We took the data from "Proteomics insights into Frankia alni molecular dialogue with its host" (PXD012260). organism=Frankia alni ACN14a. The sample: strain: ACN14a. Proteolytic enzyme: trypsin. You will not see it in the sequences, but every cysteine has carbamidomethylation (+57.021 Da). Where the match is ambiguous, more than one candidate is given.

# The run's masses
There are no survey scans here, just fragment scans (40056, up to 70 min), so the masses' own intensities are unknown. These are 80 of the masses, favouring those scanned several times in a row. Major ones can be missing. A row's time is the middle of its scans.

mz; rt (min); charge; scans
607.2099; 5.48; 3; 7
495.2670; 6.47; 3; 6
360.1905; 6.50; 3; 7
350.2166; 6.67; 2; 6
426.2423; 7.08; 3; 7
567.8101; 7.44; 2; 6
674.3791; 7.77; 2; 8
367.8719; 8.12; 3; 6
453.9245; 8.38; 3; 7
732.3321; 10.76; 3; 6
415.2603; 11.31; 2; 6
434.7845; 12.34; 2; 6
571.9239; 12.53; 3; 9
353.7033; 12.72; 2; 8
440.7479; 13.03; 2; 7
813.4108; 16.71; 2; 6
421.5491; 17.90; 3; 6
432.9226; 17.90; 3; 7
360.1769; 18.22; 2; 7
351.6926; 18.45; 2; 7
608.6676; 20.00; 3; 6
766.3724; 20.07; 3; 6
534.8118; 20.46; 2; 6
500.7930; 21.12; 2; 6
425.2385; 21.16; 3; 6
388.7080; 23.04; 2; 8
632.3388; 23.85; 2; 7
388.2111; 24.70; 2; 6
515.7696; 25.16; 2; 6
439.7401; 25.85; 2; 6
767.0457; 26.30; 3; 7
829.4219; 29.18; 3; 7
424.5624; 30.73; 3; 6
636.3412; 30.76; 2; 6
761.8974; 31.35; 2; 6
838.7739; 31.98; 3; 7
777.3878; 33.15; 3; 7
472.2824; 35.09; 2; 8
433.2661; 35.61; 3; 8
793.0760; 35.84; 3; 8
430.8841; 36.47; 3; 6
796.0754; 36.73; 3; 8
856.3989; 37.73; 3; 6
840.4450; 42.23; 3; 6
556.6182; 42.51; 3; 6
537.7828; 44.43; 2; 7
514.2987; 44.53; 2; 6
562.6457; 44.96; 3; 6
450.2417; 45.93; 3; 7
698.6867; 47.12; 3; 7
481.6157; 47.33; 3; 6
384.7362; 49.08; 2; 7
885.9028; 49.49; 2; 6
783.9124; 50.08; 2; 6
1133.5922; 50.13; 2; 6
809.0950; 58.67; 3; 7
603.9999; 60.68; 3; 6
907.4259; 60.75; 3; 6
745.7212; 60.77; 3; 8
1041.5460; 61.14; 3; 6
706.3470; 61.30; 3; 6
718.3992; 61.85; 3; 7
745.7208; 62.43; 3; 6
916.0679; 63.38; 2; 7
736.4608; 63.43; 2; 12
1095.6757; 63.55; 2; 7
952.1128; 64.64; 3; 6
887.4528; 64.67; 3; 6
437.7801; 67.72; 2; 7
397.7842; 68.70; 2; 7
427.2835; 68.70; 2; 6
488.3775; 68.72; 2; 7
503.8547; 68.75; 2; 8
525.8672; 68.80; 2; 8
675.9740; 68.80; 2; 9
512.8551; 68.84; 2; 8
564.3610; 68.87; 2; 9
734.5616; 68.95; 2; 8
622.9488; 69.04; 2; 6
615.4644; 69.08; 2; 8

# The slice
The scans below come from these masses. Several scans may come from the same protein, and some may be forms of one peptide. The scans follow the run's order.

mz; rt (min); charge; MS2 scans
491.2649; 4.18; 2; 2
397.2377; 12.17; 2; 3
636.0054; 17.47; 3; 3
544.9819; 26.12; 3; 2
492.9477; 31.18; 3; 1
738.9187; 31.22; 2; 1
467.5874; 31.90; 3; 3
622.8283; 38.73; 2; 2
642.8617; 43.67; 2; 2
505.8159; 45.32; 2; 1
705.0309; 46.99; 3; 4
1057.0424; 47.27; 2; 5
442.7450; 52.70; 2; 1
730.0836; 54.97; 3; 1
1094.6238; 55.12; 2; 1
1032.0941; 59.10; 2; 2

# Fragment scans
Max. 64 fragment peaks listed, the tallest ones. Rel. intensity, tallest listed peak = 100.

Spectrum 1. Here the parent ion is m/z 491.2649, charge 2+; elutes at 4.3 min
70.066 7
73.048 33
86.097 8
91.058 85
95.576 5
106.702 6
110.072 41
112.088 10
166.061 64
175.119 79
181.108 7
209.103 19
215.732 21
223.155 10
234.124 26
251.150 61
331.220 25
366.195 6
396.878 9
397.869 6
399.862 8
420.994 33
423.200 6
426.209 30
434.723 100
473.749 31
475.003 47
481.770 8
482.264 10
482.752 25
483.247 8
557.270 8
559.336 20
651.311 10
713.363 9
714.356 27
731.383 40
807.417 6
Likeliest peptide: IHGDVERR
P(correct): 0.99
Fragment assignments:
175.119 y1
331.220 y2
559.336 y4
731.383 y6
366.195 y6^2
434.723 y7^2
251.150 b2
423.200 b4
651.311 b6
807.417 b7
713.363 y6-H2O
714.356 y6-NH3
426.209 y7-NH3^2
223.155 a2
482.264 p-H2O^2
482.752 p-NH3^2
86.097 immonium L/I
110.072 immonium H
112.088 immonium R-NH3

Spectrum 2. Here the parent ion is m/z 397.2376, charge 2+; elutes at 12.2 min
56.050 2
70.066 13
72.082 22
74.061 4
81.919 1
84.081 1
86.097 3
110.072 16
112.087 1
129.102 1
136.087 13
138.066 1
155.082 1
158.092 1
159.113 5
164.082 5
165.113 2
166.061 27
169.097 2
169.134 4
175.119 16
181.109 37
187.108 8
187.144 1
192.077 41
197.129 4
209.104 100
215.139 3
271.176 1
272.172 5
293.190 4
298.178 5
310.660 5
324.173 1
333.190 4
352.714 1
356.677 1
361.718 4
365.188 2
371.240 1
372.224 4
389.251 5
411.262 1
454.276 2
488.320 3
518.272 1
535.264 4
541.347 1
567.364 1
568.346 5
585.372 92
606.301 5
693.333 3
Likeliest peptide: AHPVTLR
P(correct): 0.99
Fragment assignments:
175.119 y1
389.251 y3
488.320 y4
585.372 y5
293.190 y5^2
361.718 y6^2
209.104 b2
158.092 y1-NH3
271.176 y2-NH3
371.240 y3-H2O
372.224 y3-NH3
567.364 y5-H2O
568.346 y5-NH3
352.714 y6-H2O^2
181.109 a2
169.134 PV-CO internal
187.144 TL-CO internal
197.129 PV internal
215.139 TL internal
298.178 PVT internal
411.262 PVTL internal
70.066 immonium P
72.082 immonium V
74.061 immonium T
86.097 immonium L/I
110.072 immonium H
112.087 immonium R-NH3

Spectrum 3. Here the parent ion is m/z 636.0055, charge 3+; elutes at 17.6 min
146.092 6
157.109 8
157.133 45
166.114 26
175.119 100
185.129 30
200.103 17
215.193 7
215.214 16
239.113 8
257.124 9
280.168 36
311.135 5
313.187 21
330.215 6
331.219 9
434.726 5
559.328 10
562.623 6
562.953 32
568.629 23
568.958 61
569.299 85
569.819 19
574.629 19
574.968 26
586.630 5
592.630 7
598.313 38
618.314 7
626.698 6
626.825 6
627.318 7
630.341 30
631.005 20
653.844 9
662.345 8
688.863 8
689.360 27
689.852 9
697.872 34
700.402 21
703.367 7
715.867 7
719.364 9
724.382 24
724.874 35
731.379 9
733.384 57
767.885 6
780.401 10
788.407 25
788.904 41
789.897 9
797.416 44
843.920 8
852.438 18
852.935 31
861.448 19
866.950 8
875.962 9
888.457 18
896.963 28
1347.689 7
Relative to scan 1, the neutral mass is about 924.48 Da heavier. Recurring here: scan 1's y1, y2, y4, y6 and y7^2. Moved by the same mass: that scan's b4 to 1347.689 (b13 here).
Likeliest peptide: LAQQAAADRIHGDVERR
P(correct): 0.99
Fragment assignments:
175.119 y1
331.219 y2
166.114 y2^2
559.328 y4
280.168 y4^2
731.379 y6
434.726 y7^2
626.825 y10^2
662.345 y11^2
697.872 y12^2
733.384 y13^2
797.416 y14^2
861.448 y15^2
574.629 y15^3
896.963 y16^2
598.313 y16^3
185.129 b2
313.187 b3
1347.689 b13
788.407 b15^2
157.109 y1-H2O
618.314 y10-NH3^2
653.844 y11-NH3^2
688.863 y12-H2O^2
689.360 y12-NH3^2
724.382 y13-H2O^2
724.874 y13-NH3^2
788.904 y14-NH3^2
852.438 y15-H2O^2
852.935 y15-NH3^2
888.457 y16-NH3^2
157.133 a2
630.341 p-NH3^3
200.103 AQ internal
257.124 QQ internal
574.968 y15^3+i

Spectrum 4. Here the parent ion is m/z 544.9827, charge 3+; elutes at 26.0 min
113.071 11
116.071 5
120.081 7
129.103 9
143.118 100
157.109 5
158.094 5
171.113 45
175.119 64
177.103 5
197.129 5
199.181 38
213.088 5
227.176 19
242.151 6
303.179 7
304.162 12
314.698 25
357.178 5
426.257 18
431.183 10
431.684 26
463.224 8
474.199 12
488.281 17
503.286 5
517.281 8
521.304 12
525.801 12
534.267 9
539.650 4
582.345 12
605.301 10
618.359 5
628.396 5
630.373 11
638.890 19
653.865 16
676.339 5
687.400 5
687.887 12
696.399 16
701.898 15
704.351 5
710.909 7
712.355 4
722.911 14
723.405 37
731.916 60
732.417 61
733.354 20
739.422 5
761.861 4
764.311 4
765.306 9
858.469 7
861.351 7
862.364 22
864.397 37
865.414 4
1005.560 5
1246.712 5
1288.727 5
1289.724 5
Likeliest peptide: AVADLLHREPTVRR
P(correct): 0.99
Fragment assignments:
175.119 y1
628.396 y5
314.698 y5^2
525.801 y8^2
582.345 y9^2
638.890 y10^2
696.399 y11^2
731.916 y12^2
488.281 y12^3
521.304 y13^3
171.113 b2
242.151 b3
357.178 b4
1005.560 b9
503.286 b9^2
157.109 y1-H2O
158.094 y1-NH3
739.422 y6-H2O
517.281 y8-NH3^2
630.373 y10-NH3^2
687.400 y11-H2O^2
687.887 y11-NH3^2
722.911 y12-H2O^2
723.405 y12-NH3^2
143.118 a2
199.181 LL-CO internal
227.176 LL internal
732.417 y12^2+i

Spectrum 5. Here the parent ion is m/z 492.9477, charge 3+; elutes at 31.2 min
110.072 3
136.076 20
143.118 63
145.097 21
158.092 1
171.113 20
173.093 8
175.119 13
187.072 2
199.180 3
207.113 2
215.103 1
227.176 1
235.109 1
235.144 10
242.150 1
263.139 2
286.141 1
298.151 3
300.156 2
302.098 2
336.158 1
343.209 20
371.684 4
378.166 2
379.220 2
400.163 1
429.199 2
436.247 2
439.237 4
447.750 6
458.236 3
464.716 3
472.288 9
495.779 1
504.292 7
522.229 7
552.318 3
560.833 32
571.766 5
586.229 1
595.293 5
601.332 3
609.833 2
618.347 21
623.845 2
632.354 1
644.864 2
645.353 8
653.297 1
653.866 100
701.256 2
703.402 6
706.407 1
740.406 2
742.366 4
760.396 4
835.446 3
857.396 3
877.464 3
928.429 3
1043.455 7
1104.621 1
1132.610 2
Relative to scan 4, the neutral mass is about 156.11 Da lighter. Recurring here: that scan's b2, b3 and y1. Shifted by that mass, divided by the ion's charge: scan 4's y5 to 472.288 (y4 here), y8^2 to 447.750 (y7^2 here), y9^2 to 504.292 (y8^2 here), y10^2 to 560.833 (y9^2 here), y11^2 to 618.347 (y10^2 here).
Likeliest peptide: AVADLLHREPTVR
P(correct): 0.99
Fragment assignments:
175.119 y1
472.288 y4
601.332 y5
379.220 y6^2
447.750 y7^2
504.292 y8^2
560.833 y9^2
618.347 y10^2
653.866 y11^2
436.247 y11^3
703.402 y12^2
171.113 b2
242.150 b3
158.092 y1-NH3
740.406 y6-NH3
877.464 y7-NH3
439.237 y7-NH3^2
495.779 y8-NH3^2
552.318 y9-NH3^2
609.833 y10-NH3^2
644.864 y11-H2O^2
645.353 y11-NH3^2
143.118 a2
187.072 AD internal
199.180 LL-CO internal
227.176 LL internal
286.141 VAD internal
300.156 ADL internal
110.072 immonium H
Looks chimeric with: TAYVDADFHDPAR (3+, m/z 493.23): b2 173.093, b3 336.158, y3 343.209, y4 458.236, y5 595.293, y6 742.366, y7 857.396, y8 928.429, y9 1043.455

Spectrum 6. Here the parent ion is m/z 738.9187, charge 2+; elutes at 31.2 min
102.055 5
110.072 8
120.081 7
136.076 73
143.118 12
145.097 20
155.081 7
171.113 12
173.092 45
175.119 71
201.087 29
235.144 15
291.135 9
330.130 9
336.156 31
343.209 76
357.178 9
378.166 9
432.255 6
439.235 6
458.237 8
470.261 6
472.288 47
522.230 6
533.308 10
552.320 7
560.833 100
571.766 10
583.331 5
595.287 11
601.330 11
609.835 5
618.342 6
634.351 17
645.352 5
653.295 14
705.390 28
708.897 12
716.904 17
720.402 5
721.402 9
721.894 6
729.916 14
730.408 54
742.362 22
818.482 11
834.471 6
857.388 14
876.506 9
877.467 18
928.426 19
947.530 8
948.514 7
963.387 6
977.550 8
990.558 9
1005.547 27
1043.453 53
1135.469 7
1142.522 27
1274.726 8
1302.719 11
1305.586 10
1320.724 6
Same neutral mass as scan 5, at another charge and at about the same time. Shared peaks include scan 5's b2, y1, y4, y5, y9^2 and y10^2.
Likeliest peptide: AVADLLHREPTVR
P(correct): 0.99
Fragment assignments:
175.119 y1
472.288 y4
601.330 y5
560.833 y9^2
618.342 y10^2
171.113 b2
357.178 b4
470.261 b5
720.402 b7
876.506 b8
1005.547 b9
1302.719 b12
877.467 y7-NH3
439.235 y7-NH3^2
552.320 y9-NH3^2
609.835 y10-NH3^2
645.352 y11-NH3^2
143.118 a2
977.550 a9
1274.726 a12
729.916 p-H2O^2
730.408 p-NH3^2
102.055 immonium E
110.072 immonium H
Looks chimeric with: TAYVDADFHDPAR (2+, m/z 739.34): b2 173.092, b3 336.156, y3 343.209, y4 458.237, y6 742.362, y7 857.388, y8 928.426, y9 1043.453, b10 1135.469, y10 1142.522, y11 1305.586

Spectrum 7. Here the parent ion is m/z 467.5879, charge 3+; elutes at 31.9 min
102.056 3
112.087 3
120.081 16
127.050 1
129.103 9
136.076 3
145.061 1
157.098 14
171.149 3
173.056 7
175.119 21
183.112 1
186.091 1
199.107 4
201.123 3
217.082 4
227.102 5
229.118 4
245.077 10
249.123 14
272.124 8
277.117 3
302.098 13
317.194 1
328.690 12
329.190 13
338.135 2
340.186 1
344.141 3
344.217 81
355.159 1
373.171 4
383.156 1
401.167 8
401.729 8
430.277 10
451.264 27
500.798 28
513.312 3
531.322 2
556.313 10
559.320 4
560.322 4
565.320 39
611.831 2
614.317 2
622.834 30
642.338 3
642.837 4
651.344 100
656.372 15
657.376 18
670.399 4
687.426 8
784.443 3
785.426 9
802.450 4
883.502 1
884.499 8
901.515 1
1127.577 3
Likeliest peptide: VGDEVVDGSVLRR
P(correct): 0.99
Fragment assignments:
175.119 y1
687.426 y6
344.217 y6^2
802.450 y7
401.729 y7^2
901.515 y8
451.264 y8^2
500.798 y9^2
565.320 y10^2
622.834 y11^2
651.344 y12^2
157.098 b2
272.124 b3
401.167 b4
670.399 y6-NH3
784.443 y7-H2O
785.426 y7-NH3
884.499 y8-NH3
556.313 y10-H2O^2
614.317 y11-NH3^2
642.338 y12-H2O^2
642.837 y12-NH3^2
383.156 b4-H2O
129.103 a2
373.171 a4
127.050 GS-H2O internal
145.061 GS internal
173.056 GD internal
201.123 EV-CO internal
217.082 DE-CO internal
229.118 EV internal
245.077 DE internal
302.098 GDE internal
102.056 immonium E
112.087 immonium R-NH3

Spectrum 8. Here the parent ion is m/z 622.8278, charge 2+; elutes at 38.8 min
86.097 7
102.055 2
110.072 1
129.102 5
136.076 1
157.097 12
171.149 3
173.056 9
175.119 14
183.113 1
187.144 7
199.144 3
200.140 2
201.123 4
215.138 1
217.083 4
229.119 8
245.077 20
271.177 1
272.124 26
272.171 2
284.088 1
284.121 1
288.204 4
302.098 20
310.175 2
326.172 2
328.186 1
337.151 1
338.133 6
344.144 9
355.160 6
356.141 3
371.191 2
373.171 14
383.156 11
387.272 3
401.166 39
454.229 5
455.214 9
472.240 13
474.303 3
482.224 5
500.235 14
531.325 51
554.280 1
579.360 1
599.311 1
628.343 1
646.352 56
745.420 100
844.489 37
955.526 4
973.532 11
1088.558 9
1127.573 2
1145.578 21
Against scan 7, the neutral mass is about 156.10 Da lighter. Shared peaks include that scan's b2, b3, b4 and y1. Shifted by that mass: scan 7's y6 to 531.325 (y5 here), y7 to 646.352 (y6 here), y8 to 745.420 (y7 here).
Likeliest peptide: VGDEVVDGSVLR
P(correct): 0.99
Fragment assignments:
175.119 y1
288.204 y2
387.272 y3
474.303 y4
531.325 y5
646.352 y6
745.420 y7
844.489 y8
973.532 y9
1088.558 y10
1145.578 y11
157.097 b2
272.124 b3
401.166 b4
500.235 b5
271.177 y2-NH3
628.343 y6-H2O
955.526 y9-H2O
1127.573 y11-H2O
383.156 b4-H2O
482.224 b5-H2O
129.102 a2
373.171 a4
472.240 a5
171.149 VV-CO internal
173.056 GD internal
199.144 VV internal
201.123 EV-CO internal
217.083 DE-CO internal
229.119 EV internal
245.077 DE internal
284.088 GDE-H2O internal
302.098 GDE internal
310.175 EVV-H2O internal
328.186 EVV internal
344.144 DEV internal
371.191 VVDG internal
86.097 immonium L/I
102.055 immonium E

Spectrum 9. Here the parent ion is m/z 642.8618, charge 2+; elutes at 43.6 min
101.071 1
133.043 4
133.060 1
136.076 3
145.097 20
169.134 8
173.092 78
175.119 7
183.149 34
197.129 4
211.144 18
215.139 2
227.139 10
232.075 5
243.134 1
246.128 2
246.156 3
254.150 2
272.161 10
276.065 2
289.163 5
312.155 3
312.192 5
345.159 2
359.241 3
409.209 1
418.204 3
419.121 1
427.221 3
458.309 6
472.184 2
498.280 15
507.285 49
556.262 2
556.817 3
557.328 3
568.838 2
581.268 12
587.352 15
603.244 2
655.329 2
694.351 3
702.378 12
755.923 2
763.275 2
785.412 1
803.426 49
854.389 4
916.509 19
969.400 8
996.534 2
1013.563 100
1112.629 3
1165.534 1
Likeliest peptide: TAVPLTDEVIAR
P(correct): 0.99
Fragment assignments:
175.119 y1
246.156 y2
359.241 y3
458.309 y4
587.352 y5
702.378 y6
803.426 y7
916.509 y8
1013.563 y9
507.285 y9^2
1112.629 y10
556.817 y10^2
173.092 b2
272.161 b3
785.412 y7-H2O
996.534 y9-NH3
498.280 y9-H2O^2
254.150 b3-H2O
145.097 a2
169.134 VP-CO internal
183.149 PL-CO internal
197.129 VP internal
211.144 PL internal
215.139 LT internal
312.192 PLT internal
427.221 PLTD internal
556.262 PLTDE internal
655.329 PLTDEV internal

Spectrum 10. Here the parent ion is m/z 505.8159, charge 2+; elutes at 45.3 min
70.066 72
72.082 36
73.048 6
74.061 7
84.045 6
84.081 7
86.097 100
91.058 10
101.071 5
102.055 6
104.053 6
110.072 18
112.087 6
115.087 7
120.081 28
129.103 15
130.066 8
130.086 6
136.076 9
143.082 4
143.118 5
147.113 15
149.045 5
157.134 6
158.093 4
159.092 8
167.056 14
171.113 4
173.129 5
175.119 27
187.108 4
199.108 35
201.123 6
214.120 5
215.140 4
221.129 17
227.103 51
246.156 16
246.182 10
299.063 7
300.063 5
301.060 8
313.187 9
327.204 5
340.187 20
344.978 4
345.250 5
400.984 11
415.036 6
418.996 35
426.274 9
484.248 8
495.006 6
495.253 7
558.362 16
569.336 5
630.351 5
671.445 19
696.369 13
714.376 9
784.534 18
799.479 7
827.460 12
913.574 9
Likeliest peptide: PELLGGVVVK
P(correct): 0.99
Fragment assignments:
147.113 y1
246.182 y2
345.250 y3
558.362 y6
671.445 y7
784.534 y8
913.574 y9
227.103 b2
340.187 b3
129.103 y1-H2O
130.086 y1-NH3
199.108 a2
143.118 LG-CO internal
171.113 LG internal
214.120 GGV internal
313.187 GGVV internal
327.204 LGGV internal
70.066 immonium P
72.082 immonium V
84.045 immonium E-H2O
84.081 immonium K-NH3
86.097 immonium L/I
102.055 immonium E

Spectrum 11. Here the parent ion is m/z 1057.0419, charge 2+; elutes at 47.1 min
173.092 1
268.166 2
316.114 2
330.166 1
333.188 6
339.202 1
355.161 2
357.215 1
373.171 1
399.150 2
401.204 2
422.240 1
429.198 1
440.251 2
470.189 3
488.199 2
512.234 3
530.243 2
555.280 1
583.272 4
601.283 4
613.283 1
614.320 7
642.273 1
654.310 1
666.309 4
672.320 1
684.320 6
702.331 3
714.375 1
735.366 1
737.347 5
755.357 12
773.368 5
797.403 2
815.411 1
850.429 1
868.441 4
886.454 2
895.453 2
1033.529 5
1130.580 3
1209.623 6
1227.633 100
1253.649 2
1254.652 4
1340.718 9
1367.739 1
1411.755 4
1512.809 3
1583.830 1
Likeliest peptide: ATLDEATAIPPGAAVTSVDASR
P(correct): 0.99
Fragment assignments:
333.188 y3
735.366 y7
1033.529 y11
1130.580 y12
1227.633 y13
614.320 y13^2
1340.718 y14
1411.755 y15
1512.809 y16
1583.830 y17
173.092 b2
401.204 b4
530.243 b5
601.283 b6
702.331 b7
773.368 b8
886.454 b9
1209.623 y13-H2O
268.166 b3-H2O
512.234 b5-H2O
583.272 b6-H2O
684.320 b7-H2O
755.357 b8-H2O
868.441 b9-H2O
316.114 DEA internal
330.166 TLD internal
357.215 ATAI internal
373.171 EATA internal
429.198 LDEA internal

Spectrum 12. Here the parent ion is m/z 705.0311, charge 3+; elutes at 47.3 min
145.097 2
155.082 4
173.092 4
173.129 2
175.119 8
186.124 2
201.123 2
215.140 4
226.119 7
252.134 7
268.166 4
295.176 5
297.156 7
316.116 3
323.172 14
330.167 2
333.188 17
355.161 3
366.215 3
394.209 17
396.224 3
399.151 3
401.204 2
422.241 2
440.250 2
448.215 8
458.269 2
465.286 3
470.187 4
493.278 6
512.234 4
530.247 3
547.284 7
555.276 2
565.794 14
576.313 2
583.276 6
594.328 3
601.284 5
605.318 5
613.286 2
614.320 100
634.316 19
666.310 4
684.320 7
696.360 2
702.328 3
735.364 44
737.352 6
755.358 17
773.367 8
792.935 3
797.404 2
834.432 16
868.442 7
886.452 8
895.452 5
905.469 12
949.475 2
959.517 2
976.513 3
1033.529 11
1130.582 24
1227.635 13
The same neutral mass as scan 11, at another charge and at about the same time. Shared peaks include scan 11's b8, b9, y3, y7, y11, y12, y13 and y13^2.
Likeliest peptide: ATLDEATAIPPGAAVTSVDASR
P(correct): 0.99
Fragment assignments:
175.119 y1
333.188 y3
448.215 y4
547.284 y5
634.316 y6
735.364 y7
834.432 y8
905.469 y9
976.513 y10
1033.529 y11
1130.582 y12
565.794 y12^2
1227.635 y13
614.320 y13^2
173.092 b2
401.204 b4
530.247 b5
601.284 b6
702.328 b7
773.367 b8
886.452 b9
605.318 y13-H2O^2
155.082 b2-H2O
268.166 b3-H2O
512.234 b5-H2O
583.276 b6-H2O
684.320 b7-H2O
755.358 b8-H2O
868.442 b9-H2O
145.097 a2
173.129 VT-CO internal
201.123 VT internal
215.140 TL internal
226.119 PGA internal
252.134 PPG internal
297.156 PGAA internal
316.116 DEA internal
323.172 PPGA internal
330.167 TLD internal
394.209 PPGAA internal
396.224 PGAAV internal
493.278 PPGAAV internal

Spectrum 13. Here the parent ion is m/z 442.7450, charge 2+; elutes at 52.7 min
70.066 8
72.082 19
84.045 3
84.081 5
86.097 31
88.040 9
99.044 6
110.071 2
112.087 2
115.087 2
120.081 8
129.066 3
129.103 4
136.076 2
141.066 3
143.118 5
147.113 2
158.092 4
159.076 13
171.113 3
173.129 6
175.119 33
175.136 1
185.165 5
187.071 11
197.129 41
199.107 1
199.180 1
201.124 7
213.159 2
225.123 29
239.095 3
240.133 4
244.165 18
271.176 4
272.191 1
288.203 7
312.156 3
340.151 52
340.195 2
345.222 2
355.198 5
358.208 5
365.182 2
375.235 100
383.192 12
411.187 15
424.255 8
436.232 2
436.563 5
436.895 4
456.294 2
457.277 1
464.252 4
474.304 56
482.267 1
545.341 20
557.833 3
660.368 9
Likeliest peptide: (-17.03)-QLDAVSLR
P(correct): 0.99
Fragment assignments:
175.119 y1
288.203 y2
375.235 y3
474.304 y4
545.341 y5
660.368 y6
225.123 b2
340.151 b3
411.187 b4
158.092 y1-NH3
271.176 y2-NH3
358.208 y3-NH3
456.294 y4-H2O
457.277 y4-NH3
84.045 a1
197.129 a2
312.156 a3
383.192 a4
143.118 AV-CO internal
159.076 DA-CO internal
171.113 AV internal
173.129 SL-CO internal
187.071 DA internal
201.124 SL internal
72.082 immonium V
86.097 immonium L/I
88.040 immonium D
112.087 immonium R-NH3

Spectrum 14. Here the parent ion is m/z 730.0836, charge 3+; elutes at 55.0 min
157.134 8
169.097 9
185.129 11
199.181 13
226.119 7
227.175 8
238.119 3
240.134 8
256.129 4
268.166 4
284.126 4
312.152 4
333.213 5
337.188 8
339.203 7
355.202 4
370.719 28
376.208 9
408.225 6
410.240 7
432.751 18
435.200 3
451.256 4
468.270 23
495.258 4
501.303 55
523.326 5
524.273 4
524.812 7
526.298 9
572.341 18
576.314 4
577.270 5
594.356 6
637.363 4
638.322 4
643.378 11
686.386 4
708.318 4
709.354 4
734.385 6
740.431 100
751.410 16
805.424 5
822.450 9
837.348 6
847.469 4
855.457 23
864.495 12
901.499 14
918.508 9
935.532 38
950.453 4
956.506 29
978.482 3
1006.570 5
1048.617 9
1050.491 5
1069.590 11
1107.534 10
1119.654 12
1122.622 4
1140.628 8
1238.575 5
Likeliest peptide: ILGQNPQLALALTDPAAPASVK
P(correct): 0.99
Fragment assignments:
333.213 y3
501.303 y5
572.341 y6
643.378 y7
740.431 y8
370.719 y8^2
855.457 y9
956.506 y10
1069.590 y11
1140.628 y12
227.175 b2
526.298 b5
751.410 b7
864.495 b8
935.532 b9
1048.617 b10
1119.654 b11
1122.622 y12-H2O
734.385 b7-NH3
847.469 b8-NH3
918.508 b9-NH3
199.181 a2
157.134 LA-CO internal
169.097 PA internal
185.129 LA internal
226.119 PQ internal
238.119 PAS-H2O internal
240.134 PAA internal
256.129 PAS internal
284.126 DPA internal
337.188 PAAP internal
339.203 PQL internal
408.225 PAAPA internal
410.240 PQLA internal
495.258 PAAPAS internal
523.326 PQLAL internal

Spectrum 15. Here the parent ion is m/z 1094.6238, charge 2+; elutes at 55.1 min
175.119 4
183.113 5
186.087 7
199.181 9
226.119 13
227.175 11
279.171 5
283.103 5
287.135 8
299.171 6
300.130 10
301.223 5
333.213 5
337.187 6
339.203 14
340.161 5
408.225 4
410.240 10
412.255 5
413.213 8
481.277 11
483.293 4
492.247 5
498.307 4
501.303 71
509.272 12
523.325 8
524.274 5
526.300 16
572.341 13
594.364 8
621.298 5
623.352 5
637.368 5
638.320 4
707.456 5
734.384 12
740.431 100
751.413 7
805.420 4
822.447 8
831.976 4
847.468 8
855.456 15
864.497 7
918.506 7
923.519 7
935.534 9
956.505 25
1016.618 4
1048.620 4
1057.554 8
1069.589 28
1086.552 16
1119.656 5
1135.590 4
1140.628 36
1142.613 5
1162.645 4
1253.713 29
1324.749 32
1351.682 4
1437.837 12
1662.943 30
The same neutral mass as scan 14, at another charge and at about the same time. The peaks in common include scan 14's y3, y5, y6, y8, y9, y10, y11 and y12.
Likeliest peptide: ILGQNPQLALALTDPAAPASVK
P(correct): 0.99
Fragment assignments:
333.213 y3
501.303 y5
572.341 y6
740.431 y8
855.456 y9
956.505 y10
1069.589 y11
1140.628 y12
1253.713 y13
1324.749 y14
1437.837 y15
1662.943 y17
831.976 y17^2
227.175 b2
412.255 b4
526.300 b5
623.352 b6
751.413 b7
864.497 b8
935.534 b9
1048.620 b10
1119.656 b11
483.293 y5-H2O
509.272 b5-NH3
734.384 b7-NH3
847.468 b8-NH3
918.506 b9-NH3
199.181 a2
498.307 a5
186.087 GQ internal
226.119 PQ internal
299.171 LGQ internal
300.130 GQN internal
337.187 PAAP internal
339.203 PQL internal
340.161 QNP internal
408.225 PAAPA internal
410.240 PQLA internal
413.213 LGQN internal
523.325 PQLAL internal
594.364 PQLALA internal

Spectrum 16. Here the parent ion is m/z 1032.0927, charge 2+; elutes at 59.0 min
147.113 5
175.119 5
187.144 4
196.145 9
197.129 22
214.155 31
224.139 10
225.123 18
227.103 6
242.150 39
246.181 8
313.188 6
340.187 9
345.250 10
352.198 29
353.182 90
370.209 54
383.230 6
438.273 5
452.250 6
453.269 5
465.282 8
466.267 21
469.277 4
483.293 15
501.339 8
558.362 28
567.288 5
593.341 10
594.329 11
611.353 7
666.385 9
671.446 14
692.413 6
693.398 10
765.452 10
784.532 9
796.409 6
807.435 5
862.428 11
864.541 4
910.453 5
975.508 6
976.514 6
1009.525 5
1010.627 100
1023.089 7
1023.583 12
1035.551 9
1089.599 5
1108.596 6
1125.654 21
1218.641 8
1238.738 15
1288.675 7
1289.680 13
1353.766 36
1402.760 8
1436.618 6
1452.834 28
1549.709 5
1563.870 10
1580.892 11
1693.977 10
Compared with scan 10, the neutral mass is about 1052.55 Da heavier. Recurring here: scan 10's y1, y2, y3, y6, y7 and y8.
Likeliest peptide: QIQLQVDLDPELLGGVVVK
P(correct): 0.99
Fragment assignments:
147.113 y1
246.181 y2
345.250 y3
501.339 y5
558.362 y6
671.446 y7
784.532 y8
1010.627 y10
1125.654 y11
1238.738 y12
1353.766 y13
1452.834 y14
1580.892 y15
1693.977 y16
242.150 b2
370.209 b3
483.293 b4
611.353 b5
1563.870 y15-NH3
224.139 b2-H2O
225.123 b2-NH3
352.198 b3-H2O
353.182 b3-NH3
465.282 b4-H2O
466.267 b4-NH3
593.341 b5-H2O
594.329 b5-NH3
692.413 b6-H2O
693.398 b6-NH3
807.435 b7-H2O
1035.551 b9-H2O
214.155 a2
1023.089 p-H2O^2
1023.583 p-NH3^2
227.103 PE internal
313.188 GGVV internal
340.187 PEL internal
453.269 PELL internal
469.277 QLQV internal

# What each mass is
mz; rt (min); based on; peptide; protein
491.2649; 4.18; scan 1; IHGDVERR; atpH
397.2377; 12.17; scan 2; AHPVTLR; atpH
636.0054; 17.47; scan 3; LAQQAAADRIHGDVERR; atpH
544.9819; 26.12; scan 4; AVADLLHREPTVRR; atpH
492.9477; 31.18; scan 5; AVADLLHREPTVR; atpH
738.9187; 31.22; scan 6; AVADLLHREPTVR; atpH
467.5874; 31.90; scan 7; VGDEVVDGSVLRR; atpH
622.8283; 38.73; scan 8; VGDEVVDGSVLR; atpH
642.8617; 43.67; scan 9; TAVPLTDEVIAR; atpH
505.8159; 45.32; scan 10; PELLGGVVVK; atpH
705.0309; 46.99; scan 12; ATLDEATAIPPGAAVTSVDASR; atpH
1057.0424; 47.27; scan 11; ATLDEATAIPPGAAVTSVDASR; atpH
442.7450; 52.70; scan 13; (-17.03)-QLDAVSLR; atpH
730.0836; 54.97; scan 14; ILGQNPQLALALTDPAAPASVK; atpH
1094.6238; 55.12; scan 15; ILGQNPQLALALTDPAAPASVK; atpH
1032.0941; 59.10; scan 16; QIQLQVDLDPELLGGVVVK; atpH

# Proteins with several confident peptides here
- Scans 1, 2, 3, 4, 5, 6, 7, 8, 9, 10, 11, 12, 13, 14, 15 and 16: 13 peptides of ATP synthase subunit delta (atpH, Q0RDB1). These scans cover residues 14-35, 42-55, 78-85, 136-157, 169-192, 213-224 and 236-267 of its 277 residues.